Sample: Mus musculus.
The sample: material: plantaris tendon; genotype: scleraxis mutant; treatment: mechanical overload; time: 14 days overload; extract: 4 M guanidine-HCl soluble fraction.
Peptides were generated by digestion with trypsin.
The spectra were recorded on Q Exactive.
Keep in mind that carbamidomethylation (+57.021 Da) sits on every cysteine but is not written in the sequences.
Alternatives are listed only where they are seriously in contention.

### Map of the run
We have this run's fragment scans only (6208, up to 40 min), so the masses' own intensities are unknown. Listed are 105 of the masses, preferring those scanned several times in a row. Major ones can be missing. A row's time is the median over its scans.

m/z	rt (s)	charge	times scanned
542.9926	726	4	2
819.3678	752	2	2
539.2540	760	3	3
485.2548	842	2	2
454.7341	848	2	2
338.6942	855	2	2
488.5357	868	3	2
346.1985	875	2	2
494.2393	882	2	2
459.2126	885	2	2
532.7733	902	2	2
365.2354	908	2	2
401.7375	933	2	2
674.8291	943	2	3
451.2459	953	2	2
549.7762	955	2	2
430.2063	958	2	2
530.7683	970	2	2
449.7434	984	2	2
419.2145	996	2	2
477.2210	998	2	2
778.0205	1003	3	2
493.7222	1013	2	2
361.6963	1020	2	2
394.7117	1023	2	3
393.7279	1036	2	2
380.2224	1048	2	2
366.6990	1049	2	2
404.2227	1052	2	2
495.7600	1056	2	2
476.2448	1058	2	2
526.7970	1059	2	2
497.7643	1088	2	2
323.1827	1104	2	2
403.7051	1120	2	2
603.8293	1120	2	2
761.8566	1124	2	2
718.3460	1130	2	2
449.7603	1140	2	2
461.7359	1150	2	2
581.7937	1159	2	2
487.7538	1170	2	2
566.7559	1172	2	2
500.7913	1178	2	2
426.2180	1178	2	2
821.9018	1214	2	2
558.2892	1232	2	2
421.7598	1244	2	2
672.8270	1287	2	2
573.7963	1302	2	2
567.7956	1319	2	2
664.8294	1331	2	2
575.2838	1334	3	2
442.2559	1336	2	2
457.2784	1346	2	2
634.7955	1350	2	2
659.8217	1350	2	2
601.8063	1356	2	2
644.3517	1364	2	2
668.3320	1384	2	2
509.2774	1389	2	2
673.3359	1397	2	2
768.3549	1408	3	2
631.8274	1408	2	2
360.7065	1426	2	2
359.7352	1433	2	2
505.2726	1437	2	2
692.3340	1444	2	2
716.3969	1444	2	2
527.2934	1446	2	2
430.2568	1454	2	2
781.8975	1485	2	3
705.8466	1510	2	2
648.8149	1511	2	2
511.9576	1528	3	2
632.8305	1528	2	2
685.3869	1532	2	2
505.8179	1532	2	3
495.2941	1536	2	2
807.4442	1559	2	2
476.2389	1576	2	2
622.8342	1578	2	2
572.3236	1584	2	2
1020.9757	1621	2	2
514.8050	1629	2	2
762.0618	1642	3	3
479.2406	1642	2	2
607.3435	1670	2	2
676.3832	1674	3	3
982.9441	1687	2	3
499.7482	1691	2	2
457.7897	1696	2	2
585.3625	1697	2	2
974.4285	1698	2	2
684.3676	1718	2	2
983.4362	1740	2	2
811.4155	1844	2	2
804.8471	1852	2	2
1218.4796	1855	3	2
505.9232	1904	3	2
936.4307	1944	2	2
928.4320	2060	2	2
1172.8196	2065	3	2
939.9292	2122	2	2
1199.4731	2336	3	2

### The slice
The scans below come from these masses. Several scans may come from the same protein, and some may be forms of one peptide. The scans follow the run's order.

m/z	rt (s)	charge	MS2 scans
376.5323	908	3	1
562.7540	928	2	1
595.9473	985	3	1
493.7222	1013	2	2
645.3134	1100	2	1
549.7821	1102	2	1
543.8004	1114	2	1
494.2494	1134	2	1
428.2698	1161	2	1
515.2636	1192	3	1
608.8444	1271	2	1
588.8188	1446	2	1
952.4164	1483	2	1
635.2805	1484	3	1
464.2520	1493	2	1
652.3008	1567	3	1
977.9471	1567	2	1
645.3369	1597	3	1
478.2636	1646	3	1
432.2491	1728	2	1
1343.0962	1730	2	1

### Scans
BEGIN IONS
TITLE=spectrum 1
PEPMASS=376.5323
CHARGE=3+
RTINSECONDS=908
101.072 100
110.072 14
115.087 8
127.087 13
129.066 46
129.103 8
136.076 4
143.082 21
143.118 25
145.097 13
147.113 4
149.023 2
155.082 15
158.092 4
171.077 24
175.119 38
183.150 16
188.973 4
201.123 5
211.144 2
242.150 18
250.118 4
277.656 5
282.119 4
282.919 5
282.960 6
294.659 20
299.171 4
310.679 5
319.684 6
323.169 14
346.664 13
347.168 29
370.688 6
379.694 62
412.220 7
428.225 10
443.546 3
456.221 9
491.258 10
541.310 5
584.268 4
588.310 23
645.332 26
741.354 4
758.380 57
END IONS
Fragment annotation: y(1) 175.119, y(6) 588.310, y(6)(2+) 294.659, y(7) 645.332, y(7)(2+) 323.169, y(1)-NH3 158.092, y(11)-H2O(2+) 491.258, a(1) 101.072, a(3) 299.171, int. PTVGG 412.220
Ranked matches: {"QPTVGGTGSAPR": "75%"}
Source protein: AT-rich interactive domain-containing protein 2 (Arid2, E9Q7E2), if the peptide is right

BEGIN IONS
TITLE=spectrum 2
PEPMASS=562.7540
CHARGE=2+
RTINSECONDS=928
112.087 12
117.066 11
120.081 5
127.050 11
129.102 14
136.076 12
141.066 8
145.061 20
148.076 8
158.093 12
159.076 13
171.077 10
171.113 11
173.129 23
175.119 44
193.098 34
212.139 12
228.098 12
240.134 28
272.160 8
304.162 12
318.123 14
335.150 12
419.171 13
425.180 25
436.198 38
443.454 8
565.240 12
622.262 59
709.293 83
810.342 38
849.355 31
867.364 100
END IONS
Fragment annotation: y(1) 175.119, y(2) 335.150, y(3) 436.198, y(4) 565.240, y(5) 622.262, y(6) 709.293, y(7) 810.342, y(8) 867.364, b(2) 145.061, y(1)-NH3 158.093, y(2)-NH3 318.123, y(3)-NH3 419.171, y(8)-H2O 849.355, y(8)-H2O(2+) 425.180, b(2)-H2O 127.050, b(3)-H2O 240.134, a(2) 117.066, int. GT-H2O 141.066, int. GT 159.076, int. LG 171.113, int. LGT 272.160, immonium R-NH3 112.087
Ranked matches: {"GSLGTSGETCR": "99%"}
Source protein: Basement membrane-specific heparan sulfate proteoglycan core protein (Hspg2, Q05793)

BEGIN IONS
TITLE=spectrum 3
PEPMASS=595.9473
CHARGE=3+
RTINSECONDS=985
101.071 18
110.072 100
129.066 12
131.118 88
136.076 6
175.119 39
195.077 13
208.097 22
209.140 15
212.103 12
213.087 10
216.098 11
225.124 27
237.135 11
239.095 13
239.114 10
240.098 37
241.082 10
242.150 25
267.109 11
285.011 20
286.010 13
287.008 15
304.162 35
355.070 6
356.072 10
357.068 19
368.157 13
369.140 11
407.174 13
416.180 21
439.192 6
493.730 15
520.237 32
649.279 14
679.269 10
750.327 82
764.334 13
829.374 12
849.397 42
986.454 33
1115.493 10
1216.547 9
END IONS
Fragment annotation: y(1) 175.119, y(2) 304.162, y(4) 520.237, y(5) 649.279, y(6) 750.327, y(7) 849.397, y(8) 986.454, y(8)(2+) 493.730, y(9) 1115.493, y(10) 1216.547, b(2) 242.150, y(3)-NH3 416.180, y(13)-NH3(2+) 764.334, b(2)-NH3 225.124, int. HV-CO 209.140, int. HV 237.135, int. EH-CO 239.114, int. EH 267.109, int. TEH 368.157, int. ATEH 439.192, immonium Q 101.071, immonium H 110.072
Ranked matches: {"LQQEATEHVTESEER": "99%"}
Source protein: EMILIN-1 (Emilin1, Q99K41)

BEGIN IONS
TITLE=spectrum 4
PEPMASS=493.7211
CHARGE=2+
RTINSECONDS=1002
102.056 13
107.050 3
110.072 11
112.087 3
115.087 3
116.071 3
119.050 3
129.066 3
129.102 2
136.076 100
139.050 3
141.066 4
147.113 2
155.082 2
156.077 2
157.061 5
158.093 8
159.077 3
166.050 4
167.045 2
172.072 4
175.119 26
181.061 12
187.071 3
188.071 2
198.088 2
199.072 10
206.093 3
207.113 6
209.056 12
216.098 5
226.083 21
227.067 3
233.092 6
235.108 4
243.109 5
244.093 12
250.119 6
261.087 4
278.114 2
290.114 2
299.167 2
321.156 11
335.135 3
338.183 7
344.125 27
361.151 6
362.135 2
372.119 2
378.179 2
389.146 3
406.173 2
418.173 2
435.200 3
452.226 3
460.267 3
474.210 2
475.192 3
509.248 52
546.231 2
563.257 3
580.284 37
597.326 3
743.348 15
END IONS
Fragment annotation: y(1) 175.119, y(2) 338.183, y(3) 452.226, y(4) 509.248, y(5) 580.284, y(6) 743.348, b(2) 244.093, y(1)-NH3 158.093, y(2)-NH3 321.156, y(3)-NH3 435.200, y(5)-NH3 563.257, b(2)-H2O 226.083, b(2)-NH3 227.067, b(3)-H2O 389.146, a(1) 102.056, a(2) 216.098, int. AG 129.066, int. GN 172.072, int. YA-CO 207.113, int. YA 235.108, int. AGN 243.109, int. NY-CO 250.119, int. NY 278.114, int. GNY 335.135, int. NYAG 406.173, immonium R-NH3 112.087, immonium Y 136.076
Ranked matches: {"ENYAGNYR": "99%"}
Source protein: Myosin-binding protein C, slow-type (Mybpc1, A0A571BEN1)

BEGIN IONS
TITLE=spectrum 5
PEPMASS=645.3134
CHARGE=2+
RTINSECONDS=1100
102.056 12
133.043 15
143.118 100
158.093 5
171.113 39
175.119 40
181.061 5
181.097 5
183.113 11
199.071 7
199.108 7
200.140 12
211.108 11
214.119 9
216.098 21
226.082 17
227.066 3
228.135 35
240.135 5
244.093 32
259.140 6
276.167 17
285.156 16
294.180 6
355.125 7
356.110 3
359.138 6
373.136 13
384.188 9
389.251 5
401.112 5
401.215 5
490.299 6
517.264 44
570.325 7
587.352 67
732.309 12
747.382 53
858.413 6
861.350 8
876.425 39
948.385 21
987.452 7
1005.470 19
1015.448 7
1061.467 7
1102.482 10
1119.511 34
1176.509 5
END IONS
Fragment annotation: y(1) 175.119, y(2) 276.167, y(3) 389.251, y(4) 490.299, y(5) 587.352, y(5)(2+) 294.180, y(6) 747.382, y(7) 876.425, y(8) 1005.470, y(9) 1119.511, b(2) 171.113, b(3) 285.156, y(1)-NH3 158.093, y(2)-NH3 259.140, y(5)-NH3 570.325, y(7)-H2O 858.413, y(8)-H2O 987.452, y(9)-NH3 1102.482, a(2) 143.118, int. PT-H2O 181.097, int. PT 199.108, int. VN 214.119, int. NE-CO 216.098, int. NE-H2O 226.082, int. NE 244.093, int. NEE-H2O 355.125, int. CPT 359.138, int. NEE 373.136, immonium E 102.056, immonium C(cam) 133.043
Ranked matches: {"AVNEECPTITR": "99%"}
Source protein: Adipocyte enhancer-binding protein 1 (Aebp1, Q640N1)

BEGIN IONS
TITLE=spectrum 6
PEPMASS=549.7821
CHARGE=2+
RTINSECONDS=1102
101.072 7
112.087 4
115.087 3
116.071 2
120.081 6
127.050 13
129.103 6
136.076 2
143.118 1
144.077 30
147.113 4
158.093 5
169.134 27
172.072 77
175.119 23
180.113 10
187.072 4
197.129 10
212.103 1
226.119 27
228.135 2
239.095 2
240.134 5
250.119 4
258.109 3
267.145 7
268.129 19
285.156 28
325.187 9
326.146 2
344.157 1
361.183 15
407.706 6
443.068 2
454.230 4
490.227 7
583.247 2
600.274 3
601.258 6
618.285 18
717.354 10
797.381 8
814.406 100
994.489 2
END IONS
Fragment annotation: y(1) 175.119, y(3) 361.183, y(4) 490.227, y(5) 618.285, y(6) 717.354, y(7) 814.406, y(7)(2+) 407.706, b(2) 172.072, b(3) 285.156, y(1)-NH3 158.093, y(3)-NH3 344.157, y(5)-H2O 600.274, y(5)-NH3 601.258, y(7)-NH3 797.381, b(3)-H2O 267.145, b(3)-NH3 268.129, a(2) 144.077, int. PV-CO 169.134, int. EG 187.072, int. PV 197.129, int. VQ 228.135, int. QE 258.109, int. PVQ 325.187, int. PVQE 454.230, immonium Q 101.072, immonium R-NH3 112.087
Ranked matches: {"NGLPVQEGER": "99%"}
Source protein: Myosin-binding protein C, slow-type (Mybpc1, A0A571BEN1)

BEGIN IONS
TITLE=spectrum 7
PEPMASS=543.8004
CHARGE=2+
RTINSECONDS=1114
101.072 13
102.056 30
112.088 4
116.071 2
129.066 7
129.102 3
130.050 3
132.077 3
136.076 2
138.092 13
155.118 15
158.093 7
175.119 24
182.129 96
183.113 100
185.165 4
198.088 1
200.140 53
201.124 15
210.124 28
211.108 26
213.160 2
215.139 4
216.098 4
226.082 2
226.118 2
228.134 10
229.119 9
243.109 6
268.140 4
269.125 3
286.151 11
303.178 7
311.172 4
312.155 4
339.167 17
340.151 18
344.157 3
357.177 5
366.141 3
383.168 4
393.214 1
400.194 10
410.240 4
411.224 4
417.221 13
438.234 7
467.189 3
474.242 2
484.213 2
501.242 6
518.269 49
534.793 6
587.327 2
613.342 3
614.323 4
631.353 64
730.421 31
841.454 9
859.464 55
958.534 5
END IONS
Fragment annotation: y(1) 175.119, y(2) 303.178, y(3) 417.221, y(4) 518.269, y(5) 631.353, y(6) 730.421, y(7) 859.464, y(8) 958.534, b(2) 228.134, b(3) 357.177, y(1)-NH3 158.093, y(2)-NH3 286.151, y(3)-NH3 400.194, y(4)-NH3 501.242, y(5)-H2O 613.342, y(5)-NH3 614.323, y(7)-H2O 841.454, b(2)-H2O 210.124, b(2)-NH3 211.108, b(3)-H2O 339.167, b(3)-NH3 340.151, b(4)-H2O 438.234, a(1) 101.072, a(2) 200.140, parent-H2O(2+) 534.793, int. VL-CO 185.165, int. TN-H2O 198.088, int. VE-CO 201.124, int. VL 213.160, int. LT 215.139, int. TN 216.098, int. VE 229.119, int. NQ 243.109, int. TNQ 344.157, immonium E 102.056, immonium R-NH3 112.088
Ranked matches: {"QVEVLTNQR": "99%"}
Source protein: Desmin (Des, P31001)

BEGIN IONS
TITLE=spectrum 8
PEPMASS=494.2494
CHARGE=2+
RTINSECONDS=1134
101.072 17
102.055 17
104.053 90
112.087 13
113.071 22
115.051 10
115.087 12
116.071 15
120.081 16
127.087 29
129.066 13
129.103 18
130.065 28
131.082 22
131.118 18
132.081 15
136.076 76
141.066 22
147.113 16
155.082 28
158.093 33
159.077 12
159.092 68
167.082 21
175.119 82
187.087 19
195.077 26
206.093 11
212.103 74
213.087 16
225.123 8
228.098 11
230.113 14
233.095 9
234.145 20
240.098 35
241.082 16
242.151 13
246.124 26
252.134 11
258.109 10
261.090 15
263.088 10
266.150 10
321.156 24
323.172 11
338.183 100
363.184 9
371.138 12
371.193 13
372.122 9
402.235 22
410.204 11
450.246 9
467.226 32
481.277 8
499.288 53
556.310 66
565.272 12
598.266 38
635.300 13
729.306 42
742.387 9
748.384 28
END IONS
Fragment annotation: y(1) 147.113, y(2) 234.145, y(4) 402.235, y(5) 499.288, y(6) 556.310, y(7) 742.387, b(2) 159.077, y(1)-H2O 129.103, y(5)-H2O 481.277, y(7)-NH3(2+) 363.184, b(2)-H2O 141.066, b(3)-H2O 228.098, a(2) 131.082, int. GPP 252.134, int. PPA 266.150, int. GPPA 323.172, immonium W 159.092
Ranked matches: {"GTSWGPPASK": "99%"}
Source protein: Tenascin XB (Tnxb, A0A5F8MPH8)

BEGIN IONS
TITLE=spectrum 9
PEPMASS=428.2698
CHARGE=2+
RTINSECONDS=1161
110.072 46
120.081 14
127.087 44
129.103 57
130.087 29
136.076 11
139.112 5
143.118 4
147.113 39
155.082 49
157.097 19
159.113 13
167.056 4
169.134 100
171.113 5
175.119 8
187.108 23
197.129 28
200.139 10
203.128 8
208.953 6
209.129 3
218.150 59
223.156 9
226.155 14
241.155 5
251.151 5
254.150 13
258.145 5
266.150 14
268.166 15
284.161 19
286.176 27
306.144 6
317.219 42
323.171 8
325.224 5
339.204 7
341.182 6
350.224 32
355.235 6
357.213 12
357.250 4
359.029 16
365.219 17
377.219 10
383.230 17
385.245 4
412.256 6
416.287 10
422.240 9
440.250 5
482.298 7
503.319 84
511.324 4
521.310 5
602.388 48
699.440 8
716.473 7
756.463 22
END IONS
Fragment annotation: y(1) 147.113, y(2) 218.150, y(3) 317.219, y(4) 416.287, y(5) 503.319, y(6) 602.388, y(7) 699.440, y(7)(2+) 350.224, y(8) 756.463, b(2) 157.097, b(3) 254.150, b(5) 440.250, y(1)-NH3 130.087, y(2)-H2O 200.139, b(5)-H2O 422.240, b(6)-H2O 521.310, a(2) 129.103, a(3) 226.155, a(5) 412.256, int. GP-CO 127.087, int. VA-CO 143.118, int. GP 155.082, int. VS-CO 159.113, int. PV-CO 169.134, int. VA 171.113, int. VS 187.108, int. PV 197.129, int. PVS-H2O 266.150, int. VSV-H2O 268.166, int. PVS 284.161, int. VSV 286.176, int. GPVS 341.182, int. SVVA 357.213, int. PVSV 383.230, int. VSVV 385.245, int. PVSVV 482.298
Ranked matches: {"VGPVSVVAK": "99%"}
Source protein: Tenascin XB (Tnxb, A0A5F8MPH8)

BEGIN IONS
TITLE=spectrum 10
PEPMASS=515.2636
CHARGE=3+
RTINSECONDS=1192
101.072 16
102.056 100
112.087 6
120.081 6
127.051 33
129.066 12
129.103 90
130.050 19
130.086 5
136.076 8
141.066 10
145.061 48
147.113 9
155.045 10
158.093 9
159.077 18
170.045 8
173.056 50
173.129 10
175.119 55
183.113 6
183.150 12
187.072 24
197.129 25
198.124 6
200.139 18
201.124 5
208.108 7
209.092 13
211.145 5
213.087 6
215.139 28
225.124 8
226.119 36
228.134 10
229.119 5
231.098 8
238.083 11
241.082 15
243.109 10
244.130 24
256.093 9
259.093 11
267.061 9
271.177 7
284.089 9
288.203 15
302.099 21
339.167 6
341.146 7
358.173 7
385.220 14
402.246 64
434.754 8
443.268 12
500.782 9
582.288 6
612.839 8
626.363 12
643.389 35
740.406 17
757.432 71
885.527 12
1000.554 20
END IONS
Fragment annotation: y(1) 175.119, y(2) 288.203, y(3) 402.246, y(5) 643.389, y(6) 757.432, y(7) 885.527, y(7)(2+) 443.268, y(8) 1000.554, y(8)(2+) 500.782, b(2) 173.056, b(3) 302.099, y(1)-NH3 158.093, y(2)-NH3 271.177, y(3)-NH3 385.220, y(5)-NH3 626.363, y(6)-NH3 740.406, y(7)-NH3(2+) 434.754, y(10)-H2O(2+) 612.839, b(2)-H2O 155.045, b(3)-H2O 284.089, a(2) 145.061, int. GE-CO 159.077, int. GE 187.072, int. IN-CO 200.139, int. ID-CO 201.124, int. IN 228.134, int. ID 229.119, int. EE-CO 231.098, int. EE-H2O 241.082, int. NQ 243.109, int. DK 244.130, int. EE 259.093, int. DKN 358.173, immonium Q 101.072, immonium E 102.056, immonium R-NH3 112.087
Ranked matches: {"DGEEIDKNQINIR": "99%"}
Source protein: Myosin-binding protein C, slow-type (Mybpc1, A0A571BEN1)

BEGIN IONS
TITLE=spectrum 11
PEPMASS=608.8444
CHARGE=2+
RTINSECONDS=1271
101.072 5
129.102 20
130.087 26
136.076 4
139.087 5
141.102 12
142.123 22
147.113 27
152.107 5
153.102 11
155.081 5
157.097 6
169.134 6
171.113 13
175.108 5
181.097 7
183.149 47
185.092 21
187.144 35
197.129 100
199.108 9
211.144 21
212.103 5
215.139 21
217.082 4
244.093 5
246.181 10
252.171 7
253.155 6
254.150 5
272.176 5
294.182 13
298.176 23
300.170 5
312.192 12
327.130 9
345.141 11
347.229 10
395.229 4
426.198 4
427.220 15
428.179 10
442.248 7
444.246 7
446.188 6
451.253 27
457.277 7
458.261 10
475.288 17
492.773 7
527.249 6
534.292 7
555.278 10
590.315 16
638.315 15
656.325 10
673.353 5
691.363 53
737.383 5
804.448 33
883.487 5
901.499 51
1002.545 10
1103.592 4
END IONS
Fragment annotation: y(1) 147.113, y(2) 246.181, y(3) 347.229, y(4) 475.288, y(5) 590.315, y(6) 691.363, y(7) 804.448, y(8) 901.499, y(8)(2+) 451.253, y(9) 1002.545, y(10) 1103.592, b(2) 215.139, y(1)-H2O 129.102, y(1)-NH3 130.087, y(4)-H2O 457.277, y(4)-NH3 458.261, y(6)-H2O 673.353, y(8)-H2O 883.487, y(8)-H2O(2+) 442.248, y(9)-H2O(2+) 492.773, b(2)-H2O 197.129, b(3)-H2O 298.176, b(4)-H2O 395.229, a(2) 187.144, int. TP-CO 171.113, int. TP-H2O 181.097, int. PL-CO 183.149, int. TP 199.108, int. PL 211.144, int. TD 217.082, int. DQ 244.093, int. TPL-H2O 294.182, int. TPL 312.192, int. TDQ-H2O 327.130, int. TDQ 345.141, int. PLTD 427.220, int. TDQT 446.188, int. PLTDQ 555.278, int. PLTDQT 656.325, immonium Q 101.072
Ranked matches: {"ITTPLTDQTVK": "99%"}
Source protein: Myosin-binding protein C, slow-type (Mybpc1, A0A571BEN1)

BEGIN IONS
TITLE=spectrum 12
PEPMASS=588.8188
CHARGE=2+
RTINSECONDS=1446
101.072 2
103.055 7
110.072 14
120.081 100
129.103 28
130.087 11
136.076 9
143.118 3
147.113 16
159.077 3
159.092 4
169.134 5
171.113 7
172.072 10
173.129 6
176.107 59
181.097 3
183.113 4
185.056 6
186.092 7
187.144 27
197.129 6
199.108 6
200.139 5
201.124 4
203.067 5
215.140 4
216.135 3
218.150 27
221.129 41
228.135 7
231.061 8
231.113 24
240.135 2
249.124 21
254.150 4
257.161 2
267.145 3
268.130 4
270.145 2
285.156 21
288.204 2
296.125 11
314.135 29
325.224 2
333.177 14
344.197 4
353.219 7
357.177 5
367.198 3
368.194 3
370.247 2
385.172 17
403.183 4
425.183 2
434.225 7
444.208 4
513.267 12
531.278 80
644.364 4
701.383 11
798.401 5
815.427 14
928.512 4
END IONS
Fragment annotation: y(1) 147.113, y(2) 218.150, y(3) 333.177, y(4) 434.225, y(5) 531.278, y(6) 644.364, y(7) 701.383, y(8) 815.427, y(9) 928.512, b(2) 249.124, y(1)-H2O 129.103, y(1)-NH3 130.087, y(2)-H2O 200.139, y(2)-NH3 201.124, y(5)-H2O 513.267, y(8)-NH3 798.401, b(2)-H2O 231.113, b(3)-H2O 344.197, a(2) 221.129, int. GL-CO 143.118, int. GL 171.113, int. NG 172.072, int. PT-H2O 181.097, int. TI-CO 187.144, int. TI-H2O 197.129, int. PT 199.108, int. TI 215.140, int. IN 228.135, int. ING 285.156, int. PTD-H2O 296.125, int. PTD 314.135, int. PTDA 385.172, immonium F 120.081
Ranked matches: {"FTINGLPTDAK": "99%"}
Source protein: Myosin-binding protein C, slow-type (Mybpc1, A0A571BEN1)

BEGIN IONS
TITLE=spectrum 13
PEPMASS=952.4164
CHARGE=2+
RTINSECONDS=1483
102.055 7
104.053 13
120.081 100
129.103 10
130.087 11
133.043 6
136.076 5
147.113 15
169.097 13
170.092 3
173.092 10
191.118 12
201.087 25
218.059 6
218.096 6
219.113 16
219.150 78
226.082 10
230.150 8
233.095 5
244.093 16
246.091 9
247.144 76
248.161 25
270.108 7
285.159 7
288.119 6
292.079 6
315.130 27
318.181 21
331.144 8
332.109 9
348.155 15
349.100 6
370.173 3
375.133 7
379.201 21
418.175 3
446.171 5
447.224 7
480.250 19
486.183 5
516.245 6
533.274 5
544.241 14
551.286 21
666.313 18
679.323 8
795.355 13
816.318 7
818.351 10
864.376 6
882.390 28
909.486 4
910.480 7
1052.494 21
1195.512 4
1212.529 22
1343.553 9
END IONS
Fragment annotation: y(1) 147.113, y(2) 248.161, y(3) 379.201, y(4) 480.250, y(5) 551.286, y(6) 666.313, y(7) 795.355, y(8) 882.390, y(10) 1052.494, y(11) 1212.529, y(12) 1343.553, b(2) 247.144, b(3) 318.181, b(4) 447.224, y(1)-H2O 129.103, y(1)-NH3 130.087, y(2)-H2O 230.150, y(5)-H2O 533.274, y(8)-H2O 864.376, b(5)-NH3 544.241, a(2) 219.150, int. AT 173.092, int. FA-CO 191.118, int. AE 201.087, int. CG 218.059, int. NM-CO 218.096, int. FA 219.113, int. EN-H2O 226.082, int. TM 233.095, int. EN 244.093, int. NM 246.091, int. DAT-H2O 270.108, int. DAT 288.119, int. MC 292.079, int. AEN 315.130, int. CGL 331.144, int. SED 332.109, int. FAE 348.155, int. MCG 349.100, int. ENM 375.133, int. CGLS 418.175, int. AENM 446.171, immonium E 102.055, immonium M 104.053, immonium F 120.081, immonium C(cam) 133.043
Ranked matches: {"VFAENMCGLSEDATMTK": "99%"}
Source protein: Myosin-binding protein C, slow-type (Mybpc1, A0A571BEN1)

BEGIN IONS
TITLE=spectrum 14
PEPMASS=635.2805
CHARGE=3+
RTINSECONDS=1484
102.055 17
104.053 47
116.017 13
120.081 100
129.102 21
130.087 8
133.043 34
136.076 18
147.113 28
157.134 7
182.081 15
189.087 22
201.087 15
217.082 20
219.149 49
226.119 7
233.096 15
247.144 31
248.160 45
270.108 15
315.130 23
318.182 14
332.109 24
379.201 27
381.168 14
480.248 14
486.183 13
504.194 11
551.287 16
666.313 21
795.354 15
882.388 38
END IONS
The same neutral mass as scan 13, in a different charge state and at about the same time. The peaks in common include that scan's y(1), y(2), y(3), y(4), y(5), y(6), y(7) and y(8).
Fragment annotation: y(1) 147.113, y(2) 248.160, y(3) 379.201, y(4) 480.248, y(5) 551.287, y(6) 666.313, y(7) 795.354, y(8) 882.388, b(2) 247.144, b(3) 318.182, y(1)-H2O 129.102, y(1)-NH3 130.087, a(2) 219.149, int. SE-CO 189.087, int. AE 201.087, int. SE 217.082, int. TM 233.096, int. AEN 315.130, int. SED 332.109, immonium E 102.055, immonium M 104.053, immonium F 120.081, immonium C(cam) 133.043
Ranked matches: {"VFAENMCGLSEDATMTK": "99%"}
Source protein: Myosin-binding protein C, slow-type (Mybpc1, A0A571BEN1)

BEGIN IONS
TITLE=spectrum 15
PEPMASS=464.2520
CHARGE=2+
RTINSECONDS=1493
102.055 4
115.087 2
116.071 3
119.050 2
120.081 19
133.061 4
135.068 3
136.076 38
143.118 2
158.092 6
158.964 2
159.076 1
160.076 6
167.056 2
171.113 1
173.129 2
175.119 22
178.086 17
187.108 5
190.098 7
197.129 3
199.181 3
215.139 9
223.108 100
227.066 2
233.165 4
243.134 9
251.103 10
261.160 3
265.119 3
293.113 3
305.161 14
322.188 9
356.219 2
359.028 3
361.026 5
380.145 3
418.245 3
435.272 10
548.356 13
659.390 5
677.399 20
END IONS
Fragment annotation: y(1) 175.119, y(2) 322.188, y(3) 435.272, y(4) 548.356, y(5) 677.399, b(2) 251.103, b(3) 380.145, y(1)-NH3 158.092, y(2)-NH3 305.161, y(3)-NH3 418.245, y(5)-H2O 659.390, a(2) 223.108, int. EI-CO 215.139, int. IF-CO 233.165, int. EI 243.134, int. IF 261.160, int. YE-CO 265.119, int. YE 293.113, int. EII 356.219, immonium E 102.055, immonium F 120.081, immonium Y 136.076
Ranked matches: {"SYEIIFR": "99%"}
Source protein: Basement membrane-specific heparan sulfate proteoglycan core protein (Hspg2, Q05793)

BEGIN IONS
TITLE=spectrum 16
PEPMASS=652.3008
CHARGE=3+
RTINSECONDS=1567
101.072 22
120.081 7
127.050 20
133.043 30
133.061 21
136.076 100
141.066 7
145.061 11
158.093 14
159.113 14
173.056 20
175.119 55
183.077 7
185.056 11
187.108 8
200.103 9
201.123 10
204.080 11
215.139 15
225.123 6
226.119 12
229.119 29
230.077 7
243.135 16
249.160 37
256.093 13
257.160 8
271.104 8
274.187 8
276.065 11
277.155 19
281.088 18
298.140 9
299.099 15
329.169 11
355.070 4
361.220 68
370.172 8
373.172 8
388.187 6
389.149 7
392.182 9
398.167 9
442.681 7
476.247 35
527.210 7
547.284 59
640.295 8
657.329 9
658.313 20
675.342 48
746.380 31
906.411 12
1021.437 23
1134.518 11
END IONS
Fragment annotation: y(1) 175.119, y(2) 274.187, y(3) 361.220, y(4) 476.247, y(5) 547.284, y(6) 675.342, y(7) 746.380, y(8) 906.411, y(9) 1021.437, y(10) 1134.518, b(2) 173.056, b(3) 230.077, y(1)-NH3 158.093, y(2)-NH3 257.160, y(6)-H2O 657.329, y(6)-H2O(2+) 329.169, b(4)-H2O 299.099, b(5)-H2O 398.167, b(6)-H2O 527.210, b(7)-H2O 640.295, a(2) 145.061, int. SV-CO 159.113, int. SV 187.108, int. AQ 200.103, int. VE-CO 201.123, int. EL-CO 215.139, int. EL-H2O 225.123, int. VE 229.119, int. EL 243.135, int. LY-CO 249.160, int. DC 276.065, int. LY 277.155, int. GSVE 373.172, int. LDC 389.149, int. YLD 392.182, immonium Q 101.072, immonium C(cam) 133.043, immonium Y 136.076
Ranked matches: {"GDGSVELYLDCAQADSVR": "99%"}
Source protein: Thrombospondin-4 (Thbs4, Q9Z1T2)

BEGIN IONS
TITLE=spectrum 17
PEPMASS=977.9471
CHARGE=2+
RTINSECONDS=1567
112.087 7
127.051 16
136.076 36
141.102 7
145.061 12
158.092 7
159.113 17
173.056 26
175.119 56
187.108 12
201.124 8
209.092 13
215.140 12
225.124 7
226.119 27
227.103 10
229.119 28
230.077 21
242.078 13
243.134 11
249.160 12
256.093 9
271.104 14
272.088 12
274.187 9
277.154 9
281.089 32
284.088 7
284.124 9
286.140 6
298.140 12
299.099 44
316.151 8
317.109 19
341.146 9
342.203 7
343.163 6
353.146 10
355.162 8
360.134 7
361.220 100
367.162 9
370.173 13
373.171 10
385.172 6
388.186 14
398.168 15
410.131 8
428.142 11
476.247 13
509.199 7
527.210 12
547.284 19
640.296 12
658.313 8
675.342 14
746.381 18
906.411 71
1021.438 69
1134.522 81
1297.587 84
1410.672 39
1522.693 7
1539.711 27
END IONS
Same neutral mass as scan 16, at another charge and at about the same time. The peaks in common include that scan's y(3), y(4), y(5), y(6), y(7), y(8), y(9) and y(10).
Fragment annotation: y(1) 175.119, y(2) 274.187, y(3) 361.220, y(4) 476.247, y(5) 547.284, y(6) 675.342, y(7) 746.381, y(8) 906.411, y(9) 1021.438, y(10) 1134.522, y(11) 1297.587, y(12) 1410.672, y(13) 1539.711, b(2) 173.056, b(3) 230.077, b(4) 317.109, y(1)-NH3 158.092, y(13)-NH3 1522.693, b(4)-H2O 299.099, b(5)-H2O 398.168, b(6)-H2O 527.210, b(7)-H2O 640.296, a(2) 145.061, int. SV-CO 159.113, int. SV 187.108, int. VE-CO 201.124, int. EL-CO 215.140, int. EL-H2O 225.124, int. VE 229.119, int. EL 243.134, int. LY-CO 249.160, int. LY 277.154, int. SVE-H2O 298.140, int. SVE 316.151, int. VEL 342.203, int. CAQ 360.134, int. GSVE 373.171, immonium R-NH3 112.087, immonium Y 136.076
Ranked matches: {"GDGSVELYLDCAQADSVR": "99%"}
Source protein: Thrombospondin-4 (Thbs4, Q9Z1T2)

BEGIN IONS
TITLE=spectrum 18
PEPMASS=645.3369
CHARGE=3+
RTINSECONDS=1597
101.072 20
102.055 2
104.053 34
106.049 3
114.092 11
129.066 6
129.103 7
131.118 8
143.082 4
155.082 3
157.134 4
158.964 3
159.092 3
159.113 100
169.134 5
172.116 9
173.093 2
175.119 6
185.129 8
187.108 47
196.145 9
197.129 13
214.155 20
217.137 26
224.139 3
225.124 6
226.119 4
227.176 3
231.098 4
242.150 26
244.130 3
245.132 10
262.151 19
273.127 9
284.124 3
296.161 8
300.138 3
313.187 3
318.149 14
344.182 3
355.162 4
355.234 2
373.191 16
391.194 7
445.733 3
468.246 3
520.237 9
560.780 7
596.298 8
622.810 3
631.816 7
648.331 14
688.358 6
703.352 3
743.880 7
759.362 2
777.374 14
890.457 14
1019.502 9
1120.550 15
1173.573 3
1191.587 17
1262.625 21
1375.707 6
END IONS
Fragment annotation: y(1) 175.119, y(2) 262.151, y(3) 391.194, y(4) 520.237, y(5) 648.331, y(6) 777.374, y(7) 890.457, y(7)(2+) 445.733, y(8) 1019.502, y(9) 1120.550, y(9)(2+) 560.780, y(10) 1191.587, y(10)(2+) 596.298, y(11) 1262.625, y(11)(2+) 631.816, y(12) 1375.707, y(12)(2+) 688.358, b(2) 187.108, b(3) 318.149, y(6)-H2O 759.362, y(10)-H2O 1173.573, y(11)-H2O(2+) 622.810, y(13)-NH3(2+) 743.880, b(3)-H2O 300.138, a(2) 159.113, int. AA 143.082, int. AT-H2O 155.082, int. IA-CO 157.134, int. AT 173.093, int. IA 185.129, int. LQ-CO 214.155, int. ML-CO 217.137, int. AAT-H2O 226.119, int. TE 231.098, int. LQ 242.150, int. AAT 244.130, int. ML 245.132, int. QIA 313.187, int. TEL 344.182, int. LQI 355.234, int. MLQ 373.191, immonium Q 101.072, immonium E 102.055, immonium M 104.053
Ranked matches: {"SVMLQIAATELEKEESR": "99%"}
Source protein: Troponin I, fast skeletal muscle (Tnni2, P13412)

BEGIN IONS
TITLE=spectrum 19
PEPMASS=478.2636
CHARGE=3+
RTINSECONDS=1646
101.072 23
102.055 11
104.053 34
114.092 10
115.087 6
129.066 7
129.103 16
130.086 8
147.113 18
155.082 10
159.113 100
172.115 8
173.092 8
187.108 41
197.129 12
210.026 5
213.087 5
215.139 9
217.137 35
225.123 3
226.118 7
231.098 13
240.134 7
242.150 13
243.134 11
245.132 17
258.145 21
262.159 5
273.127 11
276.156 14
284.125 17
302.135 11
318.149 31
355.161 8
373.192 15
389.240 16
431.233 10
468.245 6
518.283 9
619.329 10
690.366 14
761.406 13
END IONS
Relative to scan 18, the neutral mass is about 501.22 Da lighter. Recurring here: scan 18's b(2) and b(3). Moved by the same mass: that scan's y(5) to 147.113 (y(1) here), y(6) to 276.156 (y(2) here), y(7) to 389.240 (y(3) here), y(8) to 518.283 (y(4) here), y(9) to 619.329 (y(5) here).
Fragment annotation: y(1) 147.113, y(2) 276.156, y(3) 389.240, y(4) 518.283, y(5) 619.329, y(6) 690.366, y(7) 761.406, b(2) 187.108, b(3) 318.149, b(4) 431.233, y(1)-H2O 129.103, y(1)-NH3 130.086, y(2)-H2O 258.145, a(2) 159.113, int. AT-H2O 155.082, int. AT 173.092, int. TE-H2O 213.087, int. EL-CO 215.139, int. ML-CO 217.137, int. EL-H2O 225.123, int. TE 231.098, int. LQ 242.150, int. EL 243.134, int. ML 245.132, int. ATE-H2O 284.125, int. ATE 302.135, int. MLQ 373.192, immonium Q 101.072, immonium E 102.055, immonium M 104.053
Ranked matches: {"SVMLQIAATELEK": "99%"}
Source protein: Troponin I, fast skeletal muscle (Tnni2, P13412)

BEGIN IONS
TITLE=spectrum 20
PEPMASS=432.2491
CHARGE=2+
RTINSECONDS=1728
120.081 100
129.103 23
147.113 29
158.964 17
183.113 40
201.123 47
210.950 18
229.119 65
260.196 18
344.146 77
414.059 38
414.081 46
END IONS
Fragment annotation: y(1) 147.113, y(2) 260.196, b(2) 229.119, b(3) 344.146, y(1)-H2O 129.103, a(2) 201.123, immonium F 120.081
Ranked matches: {"LDDLFLK": "60%"}
Source protein: Leucine-rich PPR motif-containing protein, mitochondrial (Lrpprc, Q6PB66), if the peptide is right

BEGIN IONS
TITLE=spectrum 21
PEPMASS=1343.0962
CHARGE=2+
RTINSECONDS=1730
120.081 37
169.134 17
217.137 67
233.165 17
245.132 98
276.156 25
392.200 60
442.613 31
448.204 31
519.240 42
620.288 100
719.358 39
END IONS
Fragment annotation: y(2) 276.156, y(4) 448.204, y(5) 519.240, y(6) 620.288, y(7) 719.358, b(2) 245.132, b(3) 392.200, a(2) 217.137, immonium F 120.081
Ranked matches: {"IMFINNCSLTDDSEYYVTAGDEK": "90%"}
Source protein: Myosin-binding protein C, slow-type (Mybpc1, A0A571BEN1)

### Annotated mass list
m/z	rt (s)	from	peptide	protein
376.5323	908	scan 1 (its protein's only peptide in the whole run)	QPTVGGTGSAPR (uncertain)	Arid2, if the peptide is right (rests on one peptide)
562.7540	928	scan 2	GSLGTSGETCR	Hspg2
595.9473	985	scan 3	LQQEATEHVTESEER	Emilin1
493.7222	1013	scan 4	ENYAGNYR	Mybpc1
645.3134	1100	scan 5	AVNEECPTITR	Aebp1
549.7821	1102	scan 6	NGLPVQEGER	Mybpc1
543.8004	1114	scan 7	QVEVLTNQR	Des
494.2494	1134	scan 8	GTSWGPPASK	Tnxb
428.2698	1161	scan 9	VGPVSVVAK	Tnxb
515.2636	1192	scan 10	DGEEIDKNQINIR	Mybpc1
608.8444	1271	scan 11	ITTPLTDQTVK	Mybpc1
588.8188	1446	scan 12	FTINGLPTDAK	Mybpc1
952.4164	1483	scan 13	VFAENMCGLSEDATMTK	Mybpc1
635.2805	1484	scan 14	VFAENMCGLSEDATMTK	Mybpc1
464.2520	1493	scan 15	SYEIIFR	Hspg2
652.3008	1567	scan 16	GDGSVELYLDCAQADSVR	Thbs4
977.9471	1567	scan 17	GDGSVELYLDCAQADSVR	Thbs4
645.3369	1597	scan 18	SVMLQIAATELEKEESR	Tnni2
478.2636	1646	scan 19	SVMLQIAATELEK	Tnni2
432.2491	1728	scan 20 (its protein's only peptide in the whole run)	LDDLFLK (uncertain)	Lrpprc, if the peptide is right (rests on one peptide)
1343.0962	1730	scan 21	IMFINNCSLTDDSEYYVTAGDEK	Mybpc1

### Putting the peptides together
- Scans 2 and 15: 2 peptides of Basement membrane-specific heparan sulfate proteoglycan core protein (Hspg2, Q05793). These scans cover residues 883-893 and 1458-1464 of its 3707 residues.
- Scans 4, 6, 10, 11, 12, 13, 14 and 21: 7 peptides of Myosin-binding protein C, slow-type (Mybpc1, A0A571BEN1). These scans cover residues 121-128, 295-317, 422-432, 454-463, 764-774, 845-857 and 974-990 of its 1139 residues.
- Scans 8 and 9: 2 peptides of Tenascin XB (Tnxb, A0A5F8MPH8). These scans cover residues 812-821 and 1561-1569 of its 4356 residues.
- Scans 18 and 19: 2 peptides of Troponin I, fast skeletal muscle (Tnni2, P13412). These scans cover residues 20-36 of its 182 residues.